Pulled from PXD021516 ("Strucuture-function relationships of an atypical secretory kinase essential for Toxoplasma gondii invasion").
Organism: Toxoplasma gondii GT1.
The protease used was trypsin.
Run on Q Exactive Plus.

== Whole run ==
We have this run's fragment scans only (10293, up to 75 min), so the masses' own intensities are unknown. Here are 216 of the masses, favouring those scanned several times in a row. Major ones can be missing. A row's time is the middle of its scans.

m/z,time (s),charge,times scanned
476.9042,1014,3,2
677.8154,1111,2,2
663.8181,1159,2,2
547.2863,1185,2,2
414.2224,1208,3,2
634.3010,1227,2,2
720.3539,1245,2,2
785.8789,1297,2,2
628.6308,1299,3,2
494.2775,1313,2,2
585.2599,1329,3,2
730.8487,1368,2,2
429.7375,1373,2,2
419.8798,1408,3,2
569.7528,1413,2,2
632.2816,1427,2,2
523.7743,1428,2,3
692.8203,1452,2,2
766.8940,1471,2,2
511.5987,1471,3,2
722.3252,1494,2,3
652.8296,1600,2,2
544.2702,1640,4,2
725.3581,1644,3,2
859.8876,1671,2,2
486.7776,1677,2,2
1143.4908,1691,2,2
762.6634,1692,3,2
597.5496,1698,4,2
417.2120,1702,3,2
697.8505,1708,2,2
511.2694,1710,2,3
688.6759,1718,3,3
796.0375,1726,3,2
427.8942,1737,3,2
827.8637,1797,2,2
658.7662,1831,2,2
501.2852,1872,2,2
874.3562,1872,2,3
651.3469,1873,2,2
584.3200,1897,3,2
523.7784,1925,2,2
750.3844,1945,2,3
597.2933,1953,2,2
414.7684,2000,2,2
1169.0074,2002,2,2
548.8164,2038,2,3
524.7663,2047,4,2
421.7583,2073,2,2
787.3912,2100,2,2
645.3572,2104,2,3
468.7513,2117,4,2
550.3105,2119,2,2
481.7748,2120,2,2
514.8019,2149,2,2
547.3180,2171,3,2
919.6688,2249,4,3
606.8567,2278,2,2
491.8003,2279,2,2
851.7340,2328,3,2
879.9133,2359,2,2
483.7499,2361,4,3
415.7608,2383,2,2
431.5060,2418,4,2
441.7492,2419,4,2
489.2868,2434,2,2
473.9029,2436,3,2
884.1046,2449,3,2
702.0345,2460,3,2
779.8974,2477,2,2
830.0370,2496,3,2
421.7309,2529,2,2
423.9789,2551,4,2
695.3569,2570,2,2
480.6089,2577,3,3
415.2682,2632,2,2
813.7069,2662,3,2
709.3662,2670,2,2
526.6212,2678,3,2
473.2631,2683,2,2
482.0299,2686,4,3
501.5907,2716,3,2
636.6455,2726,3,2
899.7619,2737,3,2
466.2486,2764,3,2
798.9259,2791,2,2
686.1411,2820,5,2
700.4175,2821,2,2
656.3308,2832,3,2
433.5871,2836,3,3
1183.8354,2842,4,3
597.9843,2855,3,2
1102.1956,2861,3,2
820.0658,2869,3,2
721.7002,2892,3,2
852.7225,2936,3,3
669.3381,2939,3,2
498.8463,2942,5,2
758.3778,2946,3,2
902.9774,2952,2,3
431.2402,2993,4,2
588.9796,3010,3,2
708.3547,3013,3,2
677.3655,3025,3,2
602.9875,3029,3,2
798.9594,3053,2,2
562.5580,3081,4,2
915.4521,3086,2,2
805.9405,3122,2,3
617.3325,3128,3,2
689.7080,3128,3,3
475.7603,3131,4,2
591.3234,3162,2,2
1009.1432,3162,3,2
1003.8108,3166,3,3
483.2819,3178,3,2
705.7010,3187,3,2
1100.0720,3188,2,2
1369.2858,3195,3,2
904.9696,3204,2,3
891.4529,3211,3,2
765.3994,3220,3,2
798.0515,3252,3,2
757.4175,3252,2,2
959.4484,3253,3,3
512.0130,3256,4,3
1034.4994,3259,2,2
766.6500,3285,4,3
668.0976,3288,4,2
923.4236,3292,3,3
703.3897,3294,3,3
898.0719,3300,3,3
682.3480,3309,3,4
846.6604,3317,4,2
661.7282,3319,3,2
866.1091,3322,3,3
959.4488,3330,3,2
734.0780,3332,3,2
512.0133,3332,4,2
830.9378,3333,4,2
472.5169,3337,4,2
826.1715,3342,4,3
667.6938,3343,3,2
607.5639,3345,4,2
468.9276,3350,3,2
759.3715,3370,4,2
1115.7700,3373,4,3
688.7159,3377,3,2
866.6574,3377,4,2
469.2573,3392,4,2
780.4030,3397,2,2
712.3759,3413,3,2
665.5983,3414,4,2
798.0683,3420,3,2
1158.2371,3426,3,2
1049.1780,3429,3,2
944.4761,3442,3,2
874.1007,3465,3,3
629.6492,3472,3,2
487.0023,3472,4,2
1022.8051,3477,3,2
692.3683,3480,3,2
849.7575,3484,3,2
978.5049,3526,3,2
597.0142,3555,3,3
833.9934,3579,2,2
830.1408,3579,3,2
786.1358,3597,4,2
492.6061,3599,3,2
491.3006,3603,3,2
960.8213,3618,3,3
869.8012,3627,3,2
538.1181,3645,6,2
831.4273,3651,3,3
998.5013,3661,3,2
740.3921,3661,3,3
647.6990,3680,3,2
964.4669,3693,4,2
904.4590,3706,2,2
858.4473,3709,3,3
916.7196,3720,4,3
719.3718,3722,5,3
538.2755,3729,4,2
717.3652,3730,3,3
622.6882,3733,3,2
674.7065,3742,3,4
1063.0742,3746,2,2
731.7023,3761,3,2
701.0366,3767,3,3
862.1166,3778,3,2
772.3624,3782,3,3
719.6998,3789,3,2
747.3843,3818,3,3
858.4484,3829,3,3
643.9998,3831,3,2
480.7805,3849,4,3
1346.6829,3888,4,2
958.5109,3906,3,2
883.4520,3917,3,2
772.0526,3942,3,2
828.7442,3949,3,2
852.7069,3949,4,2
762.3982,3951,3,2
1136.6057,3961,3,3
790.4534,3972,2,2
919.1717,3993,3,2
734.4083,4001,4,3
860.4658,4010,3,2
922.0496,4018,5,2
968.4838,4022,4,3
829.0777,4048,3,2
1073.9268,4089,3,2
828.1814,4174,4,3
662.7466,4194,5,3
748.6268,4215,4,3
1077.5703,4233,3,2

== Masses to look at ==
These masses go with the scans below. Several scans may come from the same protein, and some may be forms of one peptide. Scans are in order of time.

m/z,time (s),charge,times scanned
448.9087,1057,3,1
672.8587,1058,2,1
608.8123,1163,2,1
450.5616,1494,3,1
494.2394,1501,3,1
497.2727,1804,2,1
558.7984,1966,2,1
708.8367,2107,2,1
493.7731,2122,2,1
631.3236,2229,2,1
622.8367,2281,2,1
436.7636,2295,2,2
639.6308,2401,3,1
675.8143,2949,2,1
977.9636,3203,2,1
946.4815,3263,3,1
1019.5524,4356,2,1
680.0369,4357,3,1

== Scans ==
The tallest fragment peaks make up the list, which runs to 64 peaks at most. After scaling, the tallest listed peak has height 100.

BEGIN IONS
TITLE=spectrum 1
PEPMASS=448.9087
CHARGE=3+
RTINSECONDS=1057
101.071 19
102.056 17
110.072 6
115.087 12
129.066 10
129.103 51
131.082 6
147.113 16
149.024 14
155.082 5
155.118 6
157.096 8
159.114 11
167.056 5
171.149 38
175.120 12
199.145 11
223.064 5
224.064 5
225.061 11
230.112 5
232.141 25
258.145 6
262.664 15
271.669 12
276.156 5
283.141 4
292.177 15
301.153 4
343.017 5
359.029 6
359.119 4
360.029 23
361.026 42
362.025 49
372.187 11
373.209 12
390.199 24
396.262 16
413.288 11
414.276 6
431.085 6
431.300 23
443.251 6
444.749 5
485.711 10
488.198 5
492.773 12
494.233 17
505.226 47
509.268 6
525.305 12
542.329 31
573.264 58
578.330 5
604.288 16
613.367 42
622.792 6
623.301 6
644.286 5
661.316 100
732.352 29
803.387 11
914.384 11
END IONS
Peak labels: 147.113 = y1, 276.156 = y2, 390.199 = y3, 505.226 = y4, 604.288 = y5, 661.316 = y6, 732.352 = y7, 803.387 = y8, 414.276 = b4, 542.329 = b5, 271.669 = b5(2+), 613.367 = b6, 129.103 = y1-18, 258.145 = y2-18, 372.187 = y3-18, 488.198 = y4-17, 644.286 = y6-17, 396.262 = b4-18, 525.305 = b5-17, 262.664 = b5-18(2+), 283.141 = internal-ATQ-18, 301.153 = internal-ATQ, 359.119 = internal-DNE, 101.071 = imm Q, 102.056 = imm E
Interpretation: KLATQAAGVDNEK
Confidence: 0.99
Protein: DnaK family protein (TGGT1_226830, S7UXF0)

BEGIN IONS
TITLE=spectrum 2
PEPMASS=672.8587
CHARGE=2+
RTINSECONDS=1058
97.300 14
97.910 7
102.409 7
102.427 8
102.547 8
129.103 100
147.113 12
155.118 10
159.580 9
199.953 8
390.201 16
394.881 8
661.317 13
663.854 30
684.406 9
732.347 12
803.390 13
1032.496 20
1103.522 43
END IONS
The same neutral mass as scan 1, in a different charge state and at about the same time. Shared peaks include scan 1's y1, y3, y6, y7 and y8.
Peak labels: 147.113 = y1, 390.201 = y3, 661.317 = y6, 732.347 = y7, 803.390 = y8, 1032.496 = y10, 1103.522 = y11, 684.406 = b7, 129.103 = y1-18, 663.854 = prec-18(2+)
Interpretation: KLATQAAGVDNEK
Confidence: 0.99
Protein: DnaK family protein (TGGT1_226830, S7UXF0)

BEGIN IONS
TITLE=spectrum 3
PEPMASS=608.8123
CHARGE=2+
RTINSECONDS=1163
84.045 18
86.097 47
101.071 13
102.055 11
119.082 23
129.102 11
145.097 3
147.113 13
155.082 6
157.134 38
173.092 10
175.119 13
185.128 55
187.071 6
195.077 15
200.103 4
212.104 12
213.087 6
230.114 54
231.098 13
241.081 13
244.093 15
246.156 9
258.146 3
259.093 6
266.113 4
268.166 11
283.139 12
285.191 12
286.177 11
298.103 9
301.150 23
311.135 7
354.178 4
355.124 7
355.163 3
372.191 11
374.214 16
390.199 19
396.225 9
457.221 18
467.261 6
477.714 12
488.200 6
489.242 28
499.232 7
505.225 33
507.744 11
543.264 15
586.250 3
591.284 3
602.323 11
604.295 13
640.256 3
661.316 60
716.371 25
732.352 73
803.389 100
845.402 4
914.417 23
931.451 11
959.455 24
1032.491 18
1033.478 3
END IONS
Compared with scan 2, this peptide measures about 128.09 Da lighter. Recurring here: that scan's y1, y3, y6, y7, y8 and y10.
Peak labels: 147.113 = y1, 390.199 = y3, 505.225 = y4, 604.295 = y5, 661.316 = y6, 732.352 = y7, 803.389 = y8, 931.451 = y9, 1032.491 = y10, 185.128 = b2, 286.177 = b3, 129.102 = y1-18, 258.146 = y2-18, 372.191 = y3-18, 488.200 = y4-17, 914.417 = y9-17, 457.221 = y9-18(2+), 507.744 = y10-18(2+), 543.264 = y11-18(2+), 268.166 = b3-18, 396.225 = b4-18, 467.261 = b5-18, 157.134 = a2, 145.097 = internal-AT-28, 155.082 = internal-AT-18, 173.092 = internal-AT, 200.103 = internal-QA, 212.104 = internal-TQ-18, 230.114 = internal-TQ, 244.093 = internal-NE, 283.139 = internal-ATQ-18, 301.150 = internal-ATQ, 84.045 = imm E-18, 86.097 = imm L/I, 101.071 = imm Q, 102.055 = imm E
Interpretation: LATQAAGVDNEK
Confidence: 0.99
Protein: DnaK family protein (TGGT1_226830, S7UXF0)

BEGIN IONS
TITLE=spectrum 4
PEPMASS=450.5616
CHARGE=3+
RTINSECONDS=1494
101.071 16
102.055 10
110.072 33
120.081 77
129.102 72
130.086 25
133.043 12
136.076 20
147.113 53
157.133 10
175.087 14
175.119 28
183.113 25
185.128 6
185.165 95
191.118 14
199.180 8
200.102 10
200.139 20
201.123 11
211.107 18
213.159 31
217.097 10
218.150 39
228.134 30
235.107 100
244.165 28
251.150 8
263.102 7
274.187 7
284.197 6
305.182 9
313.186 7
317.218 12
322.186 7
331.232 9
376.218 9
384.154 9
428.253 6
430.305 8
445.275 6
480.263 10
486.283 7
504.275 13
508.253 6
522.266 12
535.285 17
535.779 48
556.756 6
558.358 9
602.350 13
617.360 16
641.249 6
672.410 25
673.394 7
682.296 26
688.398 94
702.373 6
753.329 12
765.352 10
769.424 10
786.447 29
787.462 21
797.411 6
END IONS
Peak labels: 147.113 = y1, 218.150 = y2, 331.232 = y3, 430.305 = y4, 602.350 = y6, 480.263 = y9(2+), 263.102 = b2, 129.102 = y1-18, 130.086 = y1-17, 200.139 = y2-18, 201.123 = y2-17, 535.285 = y10-18(2+), 535.779 = y10-17(2+), 235.107 = a2, 101.071 = imm Q, 120.081 = imm F
Interpretation: DFQNDKGDVIAK
Confidence: 0.99
Protein: Eukaryotic translation initiation factor 4C (TGGT1_262720, A0A125YPW3)
Apparently also in the isolation window: LVAIQASAK, charge 2, m/z 450.78; its peaks: 213.159 = b2, 284.197 = b3, 305.182 = y3, 376.218 = y4, 504.275 = y5, 617.360 = y6, 688.398 = y7, 787.462 = y8

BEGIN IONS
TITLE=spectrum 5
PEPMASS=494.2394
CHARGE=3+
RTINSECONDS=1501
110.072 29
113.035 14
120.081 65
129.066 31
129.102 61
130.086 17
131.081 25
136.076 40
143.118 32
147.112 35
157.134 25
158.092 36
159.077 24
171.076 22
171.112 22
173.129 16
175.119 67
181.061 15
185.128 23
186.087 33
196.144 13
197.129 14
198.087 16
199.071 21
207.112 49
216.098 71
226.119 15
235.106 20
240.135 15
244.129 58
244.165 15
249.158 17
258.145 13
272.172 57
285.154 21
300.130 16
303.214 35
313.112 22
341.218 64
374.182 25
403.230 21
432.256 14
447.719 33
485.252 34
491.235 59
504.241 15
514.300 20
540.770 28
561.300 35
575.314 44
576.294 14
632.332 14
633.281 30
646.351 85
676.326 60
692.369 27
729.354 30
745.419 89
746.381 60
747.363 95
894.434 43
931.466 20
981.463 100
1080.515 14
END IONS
Peak labels: 175.119 = y1, 303.214 = y2, 432.256 = y3, 561.300 = y4, 676.326 = y5, 747.363 = y6, 374.182 = y6(2+), 894.434 = y7, 447.719 = y7(2+), 981.463 = y8, 491.235 = y8(2+), 540.770 = y9(2+), 576.294 = y10(2+), 216.098 = b2, 158.092 = y1-17, 729.354 = y6-18, 198.087 = b2-18, 199.071 = b2-17, 313.112 = b3-17, 143.118 = internal-AV-28, 171.112 = internal-AV, 186.087 = internal-NA, 207.112 = internal-SF-28, 235.106 = internal-SF, 240.135 = internal-EK-18, 258.145 = internal-EK, 285.154 = internal-NAV, 300.130 = internal-NNA, 120.081 = imm F
Interpretation: TNNAVSFADEEKR
Confidence: 0.99
Protein: DnaK family protein (TGGT1_226830, S7UXF0)

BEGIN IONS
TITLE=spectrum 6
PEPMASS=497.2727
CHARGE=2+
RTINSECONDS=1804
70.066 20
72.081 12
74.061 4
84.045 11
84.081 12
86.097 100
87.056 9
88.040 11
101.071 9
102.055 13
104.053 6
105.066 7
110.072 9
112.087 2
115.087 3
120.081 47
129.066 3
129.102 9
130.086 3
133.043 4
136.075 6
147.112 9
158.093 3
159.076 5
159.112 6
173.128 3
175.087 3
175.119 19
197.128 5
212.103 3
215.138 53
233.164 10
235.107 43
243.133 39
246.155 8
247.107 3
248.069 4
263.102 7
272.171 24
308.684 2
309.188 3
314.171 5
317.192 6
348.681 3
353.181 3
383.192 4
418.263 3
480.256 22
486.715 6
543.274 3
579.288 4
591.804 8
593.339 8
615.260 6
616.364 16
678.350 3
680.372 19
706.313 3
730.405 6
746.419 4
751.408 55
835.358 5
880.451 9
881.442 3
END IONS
Peak labels: 175.119 = y1, 246.155 = y2, 317.192 = y3, 480.256 = y4, 593.339 = y5, 680.372 = y6, 751.408 = y7, 880.451 = y8, 243.133 = b2, 314.171 = b3, 158.093 = y1-17, 383.192 = b4-18, 215.138 = a2, 159.076 = internal-AS, 235.107 = internal-YA, 84.045 = imm E-18, 86.097 = imm L/I, 102.055 = imm E, 112.087 = imm R-17, 136.075 = imm Y
Interpretation: LEASIYAAR
Confidence: 0.99
Protein: DnaK family protein (TGGT1_226830, S7UXF0)

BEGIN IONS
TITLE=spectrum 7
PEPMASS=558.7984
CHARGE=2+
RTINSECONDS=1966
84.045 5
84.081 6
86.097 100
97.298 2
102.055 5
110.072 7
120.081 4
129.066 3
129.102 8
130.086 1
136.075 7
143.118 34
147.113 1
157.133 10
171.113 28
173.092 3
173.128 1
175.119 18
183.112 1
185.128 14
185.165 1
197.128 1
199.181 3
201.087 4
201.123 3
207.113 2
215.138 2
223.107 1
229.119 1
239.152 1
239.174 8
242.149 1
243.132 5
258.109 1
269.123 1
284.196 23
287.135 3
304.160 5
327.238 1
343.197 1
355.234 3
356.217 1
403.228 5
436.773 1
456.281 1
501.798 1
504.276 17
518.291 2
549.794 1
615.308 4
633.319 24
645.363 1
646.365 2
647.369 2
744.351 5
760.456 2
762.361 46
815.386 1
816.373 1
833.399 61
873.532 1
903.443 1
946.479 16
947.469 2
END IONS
Peak labels: 175.119 = y1, 304.160 = y2, 403.228 = y3, 504.276 = y4, 633.319 = y5, 762.361 = y6, 833.399 = y7, 946.479 = y8, 171.113 = b2, 284.196 = b3, 355.234 = b4, 287.135 = y2-17, 615.308 = y5-18, 744.351 = y6-18, 815.386 = y7-18, 816.373 = y7-17, 143.118 = a2, 327.238 = a4, 549.794 = prec-18(2+), 157.133 = internal-LA-28, 173.092 = internal-AE-28, 173.128 = internal-TV-28, 183.112 = internal-TV-18, 185.128 = internal-LA, 201.087 = internal-AE, 201.123 = internal-TV, 229.119 = internal-VE, 84.045 = imm E-18, 86.097 = imm L/I, 102.055 = imm E
Interpretation: GLLAEETVER
Confidence: 0.99
Protein: DnaK family protein (TGGT1_226830, S7UXF0)

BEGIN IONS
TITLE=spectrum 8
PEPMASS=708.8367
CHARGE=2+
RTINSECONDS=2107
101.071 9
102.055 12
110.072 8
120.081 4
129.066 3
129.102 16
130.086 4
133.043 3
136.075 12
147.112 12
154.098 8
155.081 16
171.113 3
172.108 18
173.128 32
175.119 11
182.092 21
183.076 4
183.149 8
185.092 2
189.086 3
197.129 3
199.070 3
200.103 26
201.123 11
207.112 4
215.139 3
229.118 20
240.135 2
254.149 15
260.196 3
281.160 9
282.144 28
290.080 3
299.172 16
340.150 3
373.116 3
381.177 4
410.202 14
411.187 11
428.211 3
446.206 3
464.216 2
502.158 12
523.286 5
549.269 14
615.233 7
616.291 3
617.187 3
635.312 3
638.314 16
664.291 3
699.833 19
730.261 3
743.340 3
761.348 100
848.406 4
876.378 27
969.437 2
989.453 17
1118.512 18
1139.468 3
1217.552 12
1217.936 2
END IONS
Peak labels: 147.112 = y1, 260.196 = y2, 549.269 = y4, 664.291 = y5, 761.348 = y6, 381.177 = y6(2+), 876.378 = y7, 989.453 = y8, 1118.512 = y9, 1217.552 = y10, 200.103 = b2, 299.172 = b3, 428.211 = b4, 129.102 = y1-18, 130.086 = y1-17, 743.340 = y6-18, 182.092 = b2-18, 183.076 = b2-17, 281.160 = b3-18, 282.144 = b3-17, 410.202 = b4-18, 411.187 = b4-17, 523.286 = b5-18, 638.314 = b6-18, 1139.468 = b10-18, 101.071 = a1, 172.108 = a2, 699.833 = prec-18(2+), 171.113 = internal-AV, 201.123 = internal-VE-28, 229.118 = internal-VE, 290.080 = internal-C[Carbamidomethyl]E, 373.116 = internal-PDC[Carbamidomethyl], 502.158 = internal-PDC[Carbamidomethyl]E, 102.055 = imm E, 133.043 = imm C(cam)
Interpretation: QAVEIDPDC[Carbamidomethyl]ELK
Confidence: 0.99
Protein: V-type proton ATPase subunit C (TGGT1_315620, S7W1K5)

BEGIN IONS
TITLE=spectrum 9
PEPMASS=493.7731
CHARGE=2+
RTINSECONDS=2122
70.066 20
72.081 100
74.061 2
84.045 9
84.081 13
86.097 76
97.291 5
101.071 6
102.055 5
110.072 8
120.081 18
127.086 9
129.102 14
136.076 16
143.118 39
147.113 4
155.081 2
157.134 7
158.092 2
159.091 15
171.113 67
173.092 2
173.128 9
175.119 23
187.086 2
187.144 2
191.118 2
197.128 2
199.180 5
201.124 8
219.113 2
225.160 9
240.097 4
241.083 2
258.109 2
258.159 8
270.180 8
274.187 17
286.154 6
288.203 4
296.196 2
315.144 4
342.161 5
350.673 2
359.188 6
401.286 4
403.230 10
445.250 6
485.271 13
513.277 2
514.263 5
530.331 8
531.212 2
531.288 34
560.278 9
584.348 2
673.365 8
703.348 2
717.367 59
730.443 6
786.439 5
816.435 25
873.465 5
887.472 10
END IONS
Peak labels: 175.119 = y1, 274.187 = y2, 403.230 = y3, 531.288 = y4, 717.367 = y5, 359.188 = y5(2+), 816.435 = y6, 887.472 = y7, 171.113 = b2, 270.180 = b3, 158.092 = y1-17, 513.277 = y4-18, 514.263 = y4-17, 350.673 = y5-17(2+), 143.118 = a2, 240.097 = internal-QE-18, 258.109 = internal-QE, 258.159 = internal-VW-28, 286.154 = internal-VW, 315.144 = internal-WQ, 72.081 = imm V, 84.045 = imm E-18, 101.071 = imm Q, 102.055 = imm E, 159.091 = imm W
Interpretation: VAVWQEVR
Confidence: 0.99
Protein: V-type proton ATPase subunit C (TGGT1_315620, S7W1K5)

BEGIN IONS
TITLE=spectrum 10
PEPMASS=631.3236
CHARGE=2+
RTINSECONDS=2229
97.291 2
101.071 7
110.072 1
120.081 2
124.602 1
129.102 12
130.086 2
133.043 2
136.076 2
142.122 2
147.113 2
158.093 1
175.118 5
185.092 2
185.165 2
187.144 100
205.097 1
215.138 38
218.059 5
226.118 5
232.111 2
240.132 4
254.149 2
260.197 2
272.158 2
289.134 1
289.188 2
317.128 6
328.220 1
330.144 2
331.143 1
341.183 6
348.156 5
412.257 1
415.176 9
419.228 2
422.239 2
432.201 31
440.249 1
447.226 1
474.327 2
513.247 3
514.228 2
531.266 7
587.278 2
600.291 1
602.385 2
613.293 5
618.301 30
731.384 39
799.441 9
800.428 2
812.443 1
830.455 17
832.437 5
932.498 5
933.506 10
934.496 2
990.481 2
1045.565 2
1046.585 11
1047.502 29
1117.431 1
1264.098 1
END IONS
Peak labels: 175.118 = y1, 432.201 = y3, 618.301 = y5, 990.481 = y8, 1047.502 = y9, 215.138 = b2, 272.158 = b3, 158.093 = y1-17, 415.176 = y3-17, 600.291 = y5-18, 254.149 = b3-18, 513.247 = b5-18, 187.144 = a2, 218.059 = internal-GC[Carbamidomethyl], 317.128 = internal-GC[Carbamidomethyl]V, 331.143 = internal-LGC[Carbamidomethyl], 133.043 = imm C(cam)
Interpretation: TLGC[Carbamidomethyl]VISVPC[Carbamidomethyl]R
Confidence: 0.99
Protein: DnaK family protein (TGGT1_226830, S7UXF0)
Apparently also in the isolation window: TIITNDGATILK, charge 2, m/z 630.36; its peaks: 147.113 = y1, 260.197 = y2, 328.220 = b3, 474.327 = y4, 602.385 = y6, 932.498 = y9

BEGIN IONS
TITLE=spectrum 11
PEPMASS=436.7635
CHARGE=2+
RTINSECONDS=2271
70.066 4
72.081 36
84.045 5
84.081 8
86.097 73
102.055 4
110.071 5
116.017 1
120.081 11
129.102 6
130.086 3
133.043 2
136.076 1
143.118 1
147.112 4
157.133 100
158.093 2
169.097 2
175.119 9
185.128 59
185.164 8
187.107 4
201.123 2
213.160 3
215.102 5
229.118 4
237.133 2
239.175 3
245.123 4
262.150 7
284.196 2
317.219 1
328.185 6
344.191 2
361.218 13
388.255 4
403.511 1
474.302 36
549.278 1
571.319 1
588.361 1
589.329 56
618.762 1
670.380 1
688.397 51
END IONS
Peak labels: 175.119 = y1, 262.150 = y2, 361.218 = y3, 474.302 = y4, 589.329 = y5, 688.397 = y6, 185.128 = b2, 284.196 = b3, 158.093 = y1-17, 245.123 = y2-17, 344.191 = y3-17, 571.319 = y5-18, 670.380 = y6-18, 157.133 = a2, 169.097 = internal-VS-18, 185.164 = internal-LV-28, 187.107 = internal-VS, 201.123 = internal-DL-28, 213.160 = internal-LV, 215.102 = internal-VD, 229.118 = internal-DL, 328.185 = internal-LVD, 72.081 = imm V, 86.097 = imm L/I
Interpretation: ALVDLVSR
Confidence: 0.99
Protein: DnaK family protein (TGGT1_226830, S7UXF0)

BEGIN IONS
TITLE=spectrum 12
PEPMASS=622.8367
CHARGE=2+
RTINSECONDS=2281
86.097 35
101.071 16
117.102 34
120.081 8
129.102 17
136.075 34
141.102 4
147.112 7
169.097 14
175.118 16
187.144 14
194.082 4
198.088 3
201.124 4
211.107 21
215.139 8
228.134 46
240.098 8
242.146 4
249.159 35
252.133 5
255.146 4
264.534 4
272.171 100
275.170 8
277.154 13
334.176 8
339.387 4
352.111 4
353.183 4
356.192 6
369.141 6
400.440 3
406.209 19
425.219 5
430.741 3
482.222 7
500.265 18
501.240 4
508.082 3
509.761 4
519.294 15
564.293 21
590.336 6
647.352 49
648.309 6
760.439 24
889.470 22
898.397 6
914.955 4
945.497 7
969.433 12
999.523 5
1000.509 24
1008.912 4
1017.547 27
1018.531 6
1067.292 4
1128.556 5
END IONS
Peak labels: 147.112 = y1, 275.170 = y3, 406.209 = y4, 519.294 = y5, 590.336 = y6, 647.352 = y7, 760.439 = y8, 889.470 = y9, 1017.547 = y10, 228.134 = b2, 356.192 = b3, 129.102 = y1-18, 201.124 = y2-17, 999.523 = y10-18, 1000.509 = y10-17, 500.265 = y10-18(2+), 1128.556 = y11-17, 564.293 = y11-18(2+), 211.107 = b2-17, 86.097 = imm L/I, 101.071 = imm Q
Interpretation: VQQELGALMGAK
Confidence: 0.99
Protein: DnaK family protein (TGGT1_226830, S7UXF0)

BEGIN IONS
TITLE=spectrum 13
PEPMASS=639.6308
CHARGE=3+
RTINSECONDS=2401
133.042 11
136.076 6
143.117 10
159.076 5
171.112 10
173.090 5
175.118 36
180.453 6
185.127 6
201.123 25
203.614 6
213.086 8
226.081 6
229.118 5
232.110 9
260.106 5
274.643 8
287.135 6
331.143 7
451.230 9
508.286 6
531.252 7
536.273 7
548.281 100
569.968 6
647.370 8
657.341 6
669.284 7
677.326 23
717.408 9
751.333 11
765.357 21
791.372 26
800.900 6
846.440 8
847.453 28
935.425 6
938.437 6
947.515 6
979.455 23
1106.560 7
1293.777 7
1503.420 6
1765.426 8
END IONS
Peak labels: 175.118 = y1, 451.230 = y3, 548.281 = y4, 274.643 = y4(2+), 677.326 = y5, 791.372 = y6, 938.437 = y7, 229.118 = b2, 536.273 = b5, 765.357 = b7, 979.455 = b9, 287.135 = y2-17, 531.252 = y4-17, 751.333 = y12-17(2+), 201.123 = a2, 508.286 = a5, 143.117 = internal-GL-28, 171.112 = internal-GL
Interpretation: VEGLHNDVDFNEPFER
Confidence: 0.99
Protein: DnaK family protein (TGGT1_226830, S7UXF0)

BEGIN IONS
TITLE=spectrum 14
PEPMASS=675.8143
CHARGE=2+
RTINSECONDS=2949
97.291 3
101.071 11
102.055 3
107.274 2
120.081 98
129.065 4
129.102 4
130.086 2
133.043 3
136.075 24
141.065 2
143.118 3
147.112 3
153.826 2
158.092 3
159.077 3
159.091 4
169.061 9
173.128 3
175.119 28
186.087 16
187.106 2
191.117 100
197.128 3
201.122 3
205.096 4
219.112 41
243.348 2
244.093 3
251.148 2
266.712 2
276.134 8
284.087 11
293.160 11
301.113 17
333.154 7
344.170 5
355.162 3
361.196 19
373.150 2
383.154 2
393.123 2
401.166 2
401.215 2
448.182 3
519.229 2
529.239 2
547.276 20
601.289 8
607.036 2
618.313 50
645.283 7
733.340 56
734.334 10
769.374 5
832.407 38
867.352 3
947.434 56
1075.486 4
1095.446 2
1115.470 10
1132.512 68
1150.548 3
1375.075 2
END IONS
Peak labels: 175.119 = y1, 361.196 = y2, 547.276 = y3, 618.313 = y4, 733.340 = y5, 832.407 = y6, 947.434 = y7, 1075.486 = y8, 1132.512 = y9, 219.112 = b2, 276.134 = b3, 158.092 = y1-17, 344.170 = y2-17, 601.289 = y4-17, 529.239 = y8-18(2+), 191.117 = a2, 186.087 = internal-GQ, 205.096 = internal-FG, 244.093 = internal-QD, 301.113 = internal-GQD, 333.154 = internal-FGQ, 373.150 = internal-DAW, 401.166 = internal-DVDA, 448.182 = internal-FGQD, 101.071 = imm Q, 120.081 = imm F, 159.091 = imm W
Interpretation: AFGQDVDAWWR
Confidence: 0.99
Protein: DnaK family protein (TGGT1_226830, S7UXF0)

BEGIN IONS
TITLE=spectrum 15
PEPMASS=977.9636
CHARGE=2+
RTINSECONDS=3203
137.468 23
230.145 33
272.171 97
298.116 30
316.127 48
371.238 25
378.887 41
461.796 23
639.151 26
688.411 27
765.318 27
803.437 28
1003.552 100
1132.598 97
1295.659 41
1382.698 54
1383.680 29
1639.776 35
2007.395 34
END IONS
Peak labels: 272.171 = y2, 371.238 = y3, 688.411 = y6, 803.437 = y7, 1003.552 = y9, 1132.598 = y10, 1295.659 = y11, 1382.698 = y12, 1639.776 = y14, 316.127 = b2, 298.116 = b2-18
Interpretation: EWEQSYESLDAFVVPR
Confidence: 0.99
Protein: V-type proton ATPase subunit C (TGGT1_315620, S7W1K5)

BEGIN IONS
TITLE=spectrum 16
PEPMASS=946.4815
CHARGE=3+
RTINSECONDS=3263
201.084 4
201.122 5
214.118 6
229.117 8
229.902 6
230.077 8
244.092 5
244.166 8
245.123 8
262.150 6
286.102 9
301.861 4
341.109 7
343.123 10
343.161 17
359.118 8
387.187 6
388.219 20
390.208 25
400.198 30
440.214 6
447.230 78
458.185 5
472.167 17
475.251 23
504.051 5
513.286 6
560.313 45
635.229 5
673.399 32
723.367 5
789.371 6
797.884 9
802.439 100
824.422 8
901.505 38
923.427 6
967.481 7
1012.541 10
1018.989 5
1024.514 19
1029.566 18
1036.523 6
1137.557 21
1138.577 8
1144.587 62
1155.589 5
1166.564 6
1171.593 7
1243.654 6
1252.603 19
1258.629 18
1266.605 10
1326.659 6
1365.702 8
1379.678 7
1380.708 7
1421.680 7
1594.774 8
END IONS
Peak labels: 262.150 = y2, 390.208 = y4, 447.230 = y5, 560.313 = y6, 673.399 = y7, 802.439 = y8, 901.505 = y9, 1029.566 = y10, 1144.587 = y11, 1243.654 = y12, 387.187 = b4, 967.481 = b10, 1024.514 = b11, 1252.603 = b13, 1365.702 = b14, 1594.774 = b16, 797.884 = b16(2+), 245.123 = y2-17, 1012.541 = y10-17, 440.214 = b5-18, 789.371 = b16-17(2+), 244.166 = a3, 201.122 = internal-SL, 229.117 = internal-LD, 230.077 = internal-ND, 244.092 = internal-DQ, 343.161 = internal-DLN, 458.185 = internal-DLND
Interpretation: ASLDATLSHAGLDLNDVDQVELLGGASR
Confidence: 0.99
Protein: DnaK family protein (TGGT1_226830, S7UXF0)

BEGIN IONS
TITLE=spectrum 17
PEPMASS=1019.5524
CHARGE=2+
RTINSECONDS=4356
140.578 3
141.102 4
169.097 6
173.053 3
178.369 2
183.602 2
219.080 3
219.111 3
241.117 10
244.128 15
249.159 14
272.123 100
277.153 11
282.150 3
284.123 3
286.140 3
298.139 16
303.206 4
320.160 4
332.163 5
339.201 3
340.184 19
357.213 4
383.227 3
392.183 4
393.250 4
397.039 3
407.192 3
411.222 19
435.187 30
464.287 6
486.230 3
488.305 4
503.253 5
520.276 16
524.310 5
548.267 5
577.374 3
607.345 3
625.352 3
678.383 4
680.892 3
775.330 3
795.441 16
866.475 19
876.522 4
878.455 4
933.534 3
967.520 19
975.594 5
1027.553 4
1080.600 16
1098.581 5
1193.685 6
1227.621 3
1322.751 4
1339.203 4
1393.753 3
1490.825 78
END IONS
Peak labels: 393.250 = y3, 464.287 = y4, 577.374 = y5, 795.441 = y7, 866.475 = y8, 967.520 = y9, 1080.600 = y10, 1193.685 = y11, 1322.751 = y12, 1393.753 = y13, 1490.825 = y14, 933.534 = y17(2+), 173.053 = b2, 272.123 = b3, 435.187 = b4, 548.267 = b5, 244.128 = a3, 407.192 = a4, 520.276 = a5, 141.102 = internal-PA-28, 169.097 = internal-PA, 219.080 = internal-SM, 219.111 = internal-AF, 249.159 = internal-YL-28, 277.153 = internal-YL, 298.139 = internal-PAE, 320.160 = internal-GVY, 332.163 = internal-SML, 411.222 = internal-LPAE, 524.310 = internal-PAELL, 625.352 = internal-PAELLT
Interpretation: DGVYLPAELLTASMLAFVK
Confidence: 0.99
Protein: DnaK family protein (TGGT1_226830, S7UXF0)

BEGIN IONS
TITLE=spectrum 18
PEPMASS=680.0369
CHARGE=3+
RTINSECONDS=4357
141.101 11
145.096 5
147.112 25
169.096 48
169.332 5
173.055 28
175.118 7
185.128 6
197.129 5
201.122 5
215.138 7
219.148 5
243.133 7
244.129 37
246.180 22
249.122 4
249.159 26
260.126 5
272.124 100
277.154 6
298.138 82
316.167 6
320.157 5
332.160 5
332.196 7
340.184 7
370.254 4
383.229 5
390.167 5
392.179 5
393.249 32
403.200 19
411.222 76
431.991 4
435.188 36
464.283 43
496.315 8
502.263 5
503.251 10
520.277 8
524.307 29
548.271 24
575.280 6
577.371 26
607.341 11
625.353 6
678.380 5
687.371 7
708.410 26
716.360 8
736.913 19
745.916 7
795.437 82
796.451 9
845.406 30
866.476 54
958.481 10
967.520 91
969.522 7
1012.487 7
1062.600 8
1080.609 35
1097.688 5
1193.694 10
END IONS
Same neutral mass as scan 17, at another charge and at about the same time. Shared peaks include scan 17's y3, y4, y5, y7, y8, y9, y10 and y11.
Peak labels: 147.112 = y1, 246.180 = y2, 393.249 = y3, 197.129 = y3(2+), 464.283 = y4, 577.371 = y5, 708.410 = y6, 795.437 = y7, 866.476 = y8, 967.520 = y9, 1080.609 = y10, 1193.694 = y11, 745.916 = y14(2+), 173.055 = b2, 272.124 = b3, 435.188 = b4, 548.271 = b5, 716.360 = b7, 845.406 = b8, 958.481 = b9, 1062.600 = y10-18, 736.913 = y14-18(2+), 244.129 = a3, 520.277 = a5, 141.101 = internal-PA-28, 169.096 = internal-PA, 185.128 = internal-LA, 215.138 = internal-LT, 243.133 = internal-EL, 249.159 = internal-YL-28, 260.126 = internal-TAS, 277.154 = internal-YL, 298.138 = internal-PAE, 316.167 = internal-MLA, 320.157 = internal-GVY, 332.196 = internal-LAF, 403.200 = internal-ASML, 411.222 = internal-LPAE, 524.307 = internal-PAELL, 625.353 = internal-PAELLT
Interpretation: DGVYLPAELLTASMLAFVK
Confidence: 0.99
Protein: DnaK family protein (TGGT1_226830, S7UXF0)

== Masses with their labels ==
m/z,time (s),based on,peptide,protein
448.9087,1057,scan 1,KLATQAAGVDNEK,DnaK family protein (S7UXF0)
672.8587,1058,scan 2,KLATQAAGVDNEK,DnaK family protein (S7UXF0)
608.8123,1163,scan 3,LATQAAGVDNEK,DnaK family protein (S7UXF0)
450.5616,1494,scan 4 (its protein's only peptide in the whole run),DFQNDKGDVIAK,Eukaryotic translation initiation factor 4C (A0A125YPW3) (rests on one peptide)
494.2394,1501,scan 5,TNNAVSFADEEKR,DnaK family protein (S7UXF0)
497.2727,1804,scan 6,LEASIYAAR,DnaK family protein (S7UXF0)
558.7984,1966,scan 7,GLLAEETVER,DnaK family protein (S7UXF0)
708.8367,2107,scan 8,QAVEIDPDC[Carbamidomethyl]ELK,V-type proton ATPase subunit C (S7W1K5)
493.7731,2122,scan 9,VAVWQEVR,V-type proton ATPase subunit C (S7W1K5)
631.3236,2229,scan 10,TLGC[Carbamidomethyl]VISVPC[Carbamidomethyl]R,DnaK family protein (S7UXF0)
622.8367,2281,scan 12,VQQELGALMGAK,DnaK family protein (S7UXF0)
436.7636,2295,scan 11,ALVDLVSR,DnaK family protein (S7UXF0)
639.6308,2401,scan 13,VEGLHNDVDFNEPFER,DnaK family protein (S7UXF0)
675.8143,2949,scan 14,AFGQDVDAWWR,DnaK family protein (S7UXF0)
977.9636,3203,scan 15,EWEQSYESLDAFVVPR,V-type proton ATPase subunit C (S7W1K5)
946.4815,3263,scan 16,ASLDATLSHAGLDLNDVDQVELLGGASR,DnaK family protein (S7UXF0)
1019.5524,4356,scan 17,DGVYLPAELLTASMLAFVK,DnaK family protein (S7UXF0)
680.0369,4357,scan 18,DGVYLPAELLTASMLAFVK,DnaK family protein (S7UXF0)

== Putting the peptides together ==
- Scans 1, 2, 3, 5, 6, 7, 10, 11, 12, 13, 14, 16, 17 and 18: 12 peptides of DnaK family protein (TGGT1_226830, S7UXF0). These scans cover residues 92-104, 187-229, 375-390, 408-435, 439-450, 714-732, 799-806 and 827-837 of its 952 residues.
- Scans 8, 9 and 15: 3 peptides of V-type proton ATPase subunit C (TGGT1_315620, S7W1K5). These scans cover residues 89-100, 152-159 and 215-230 of its 404 residues.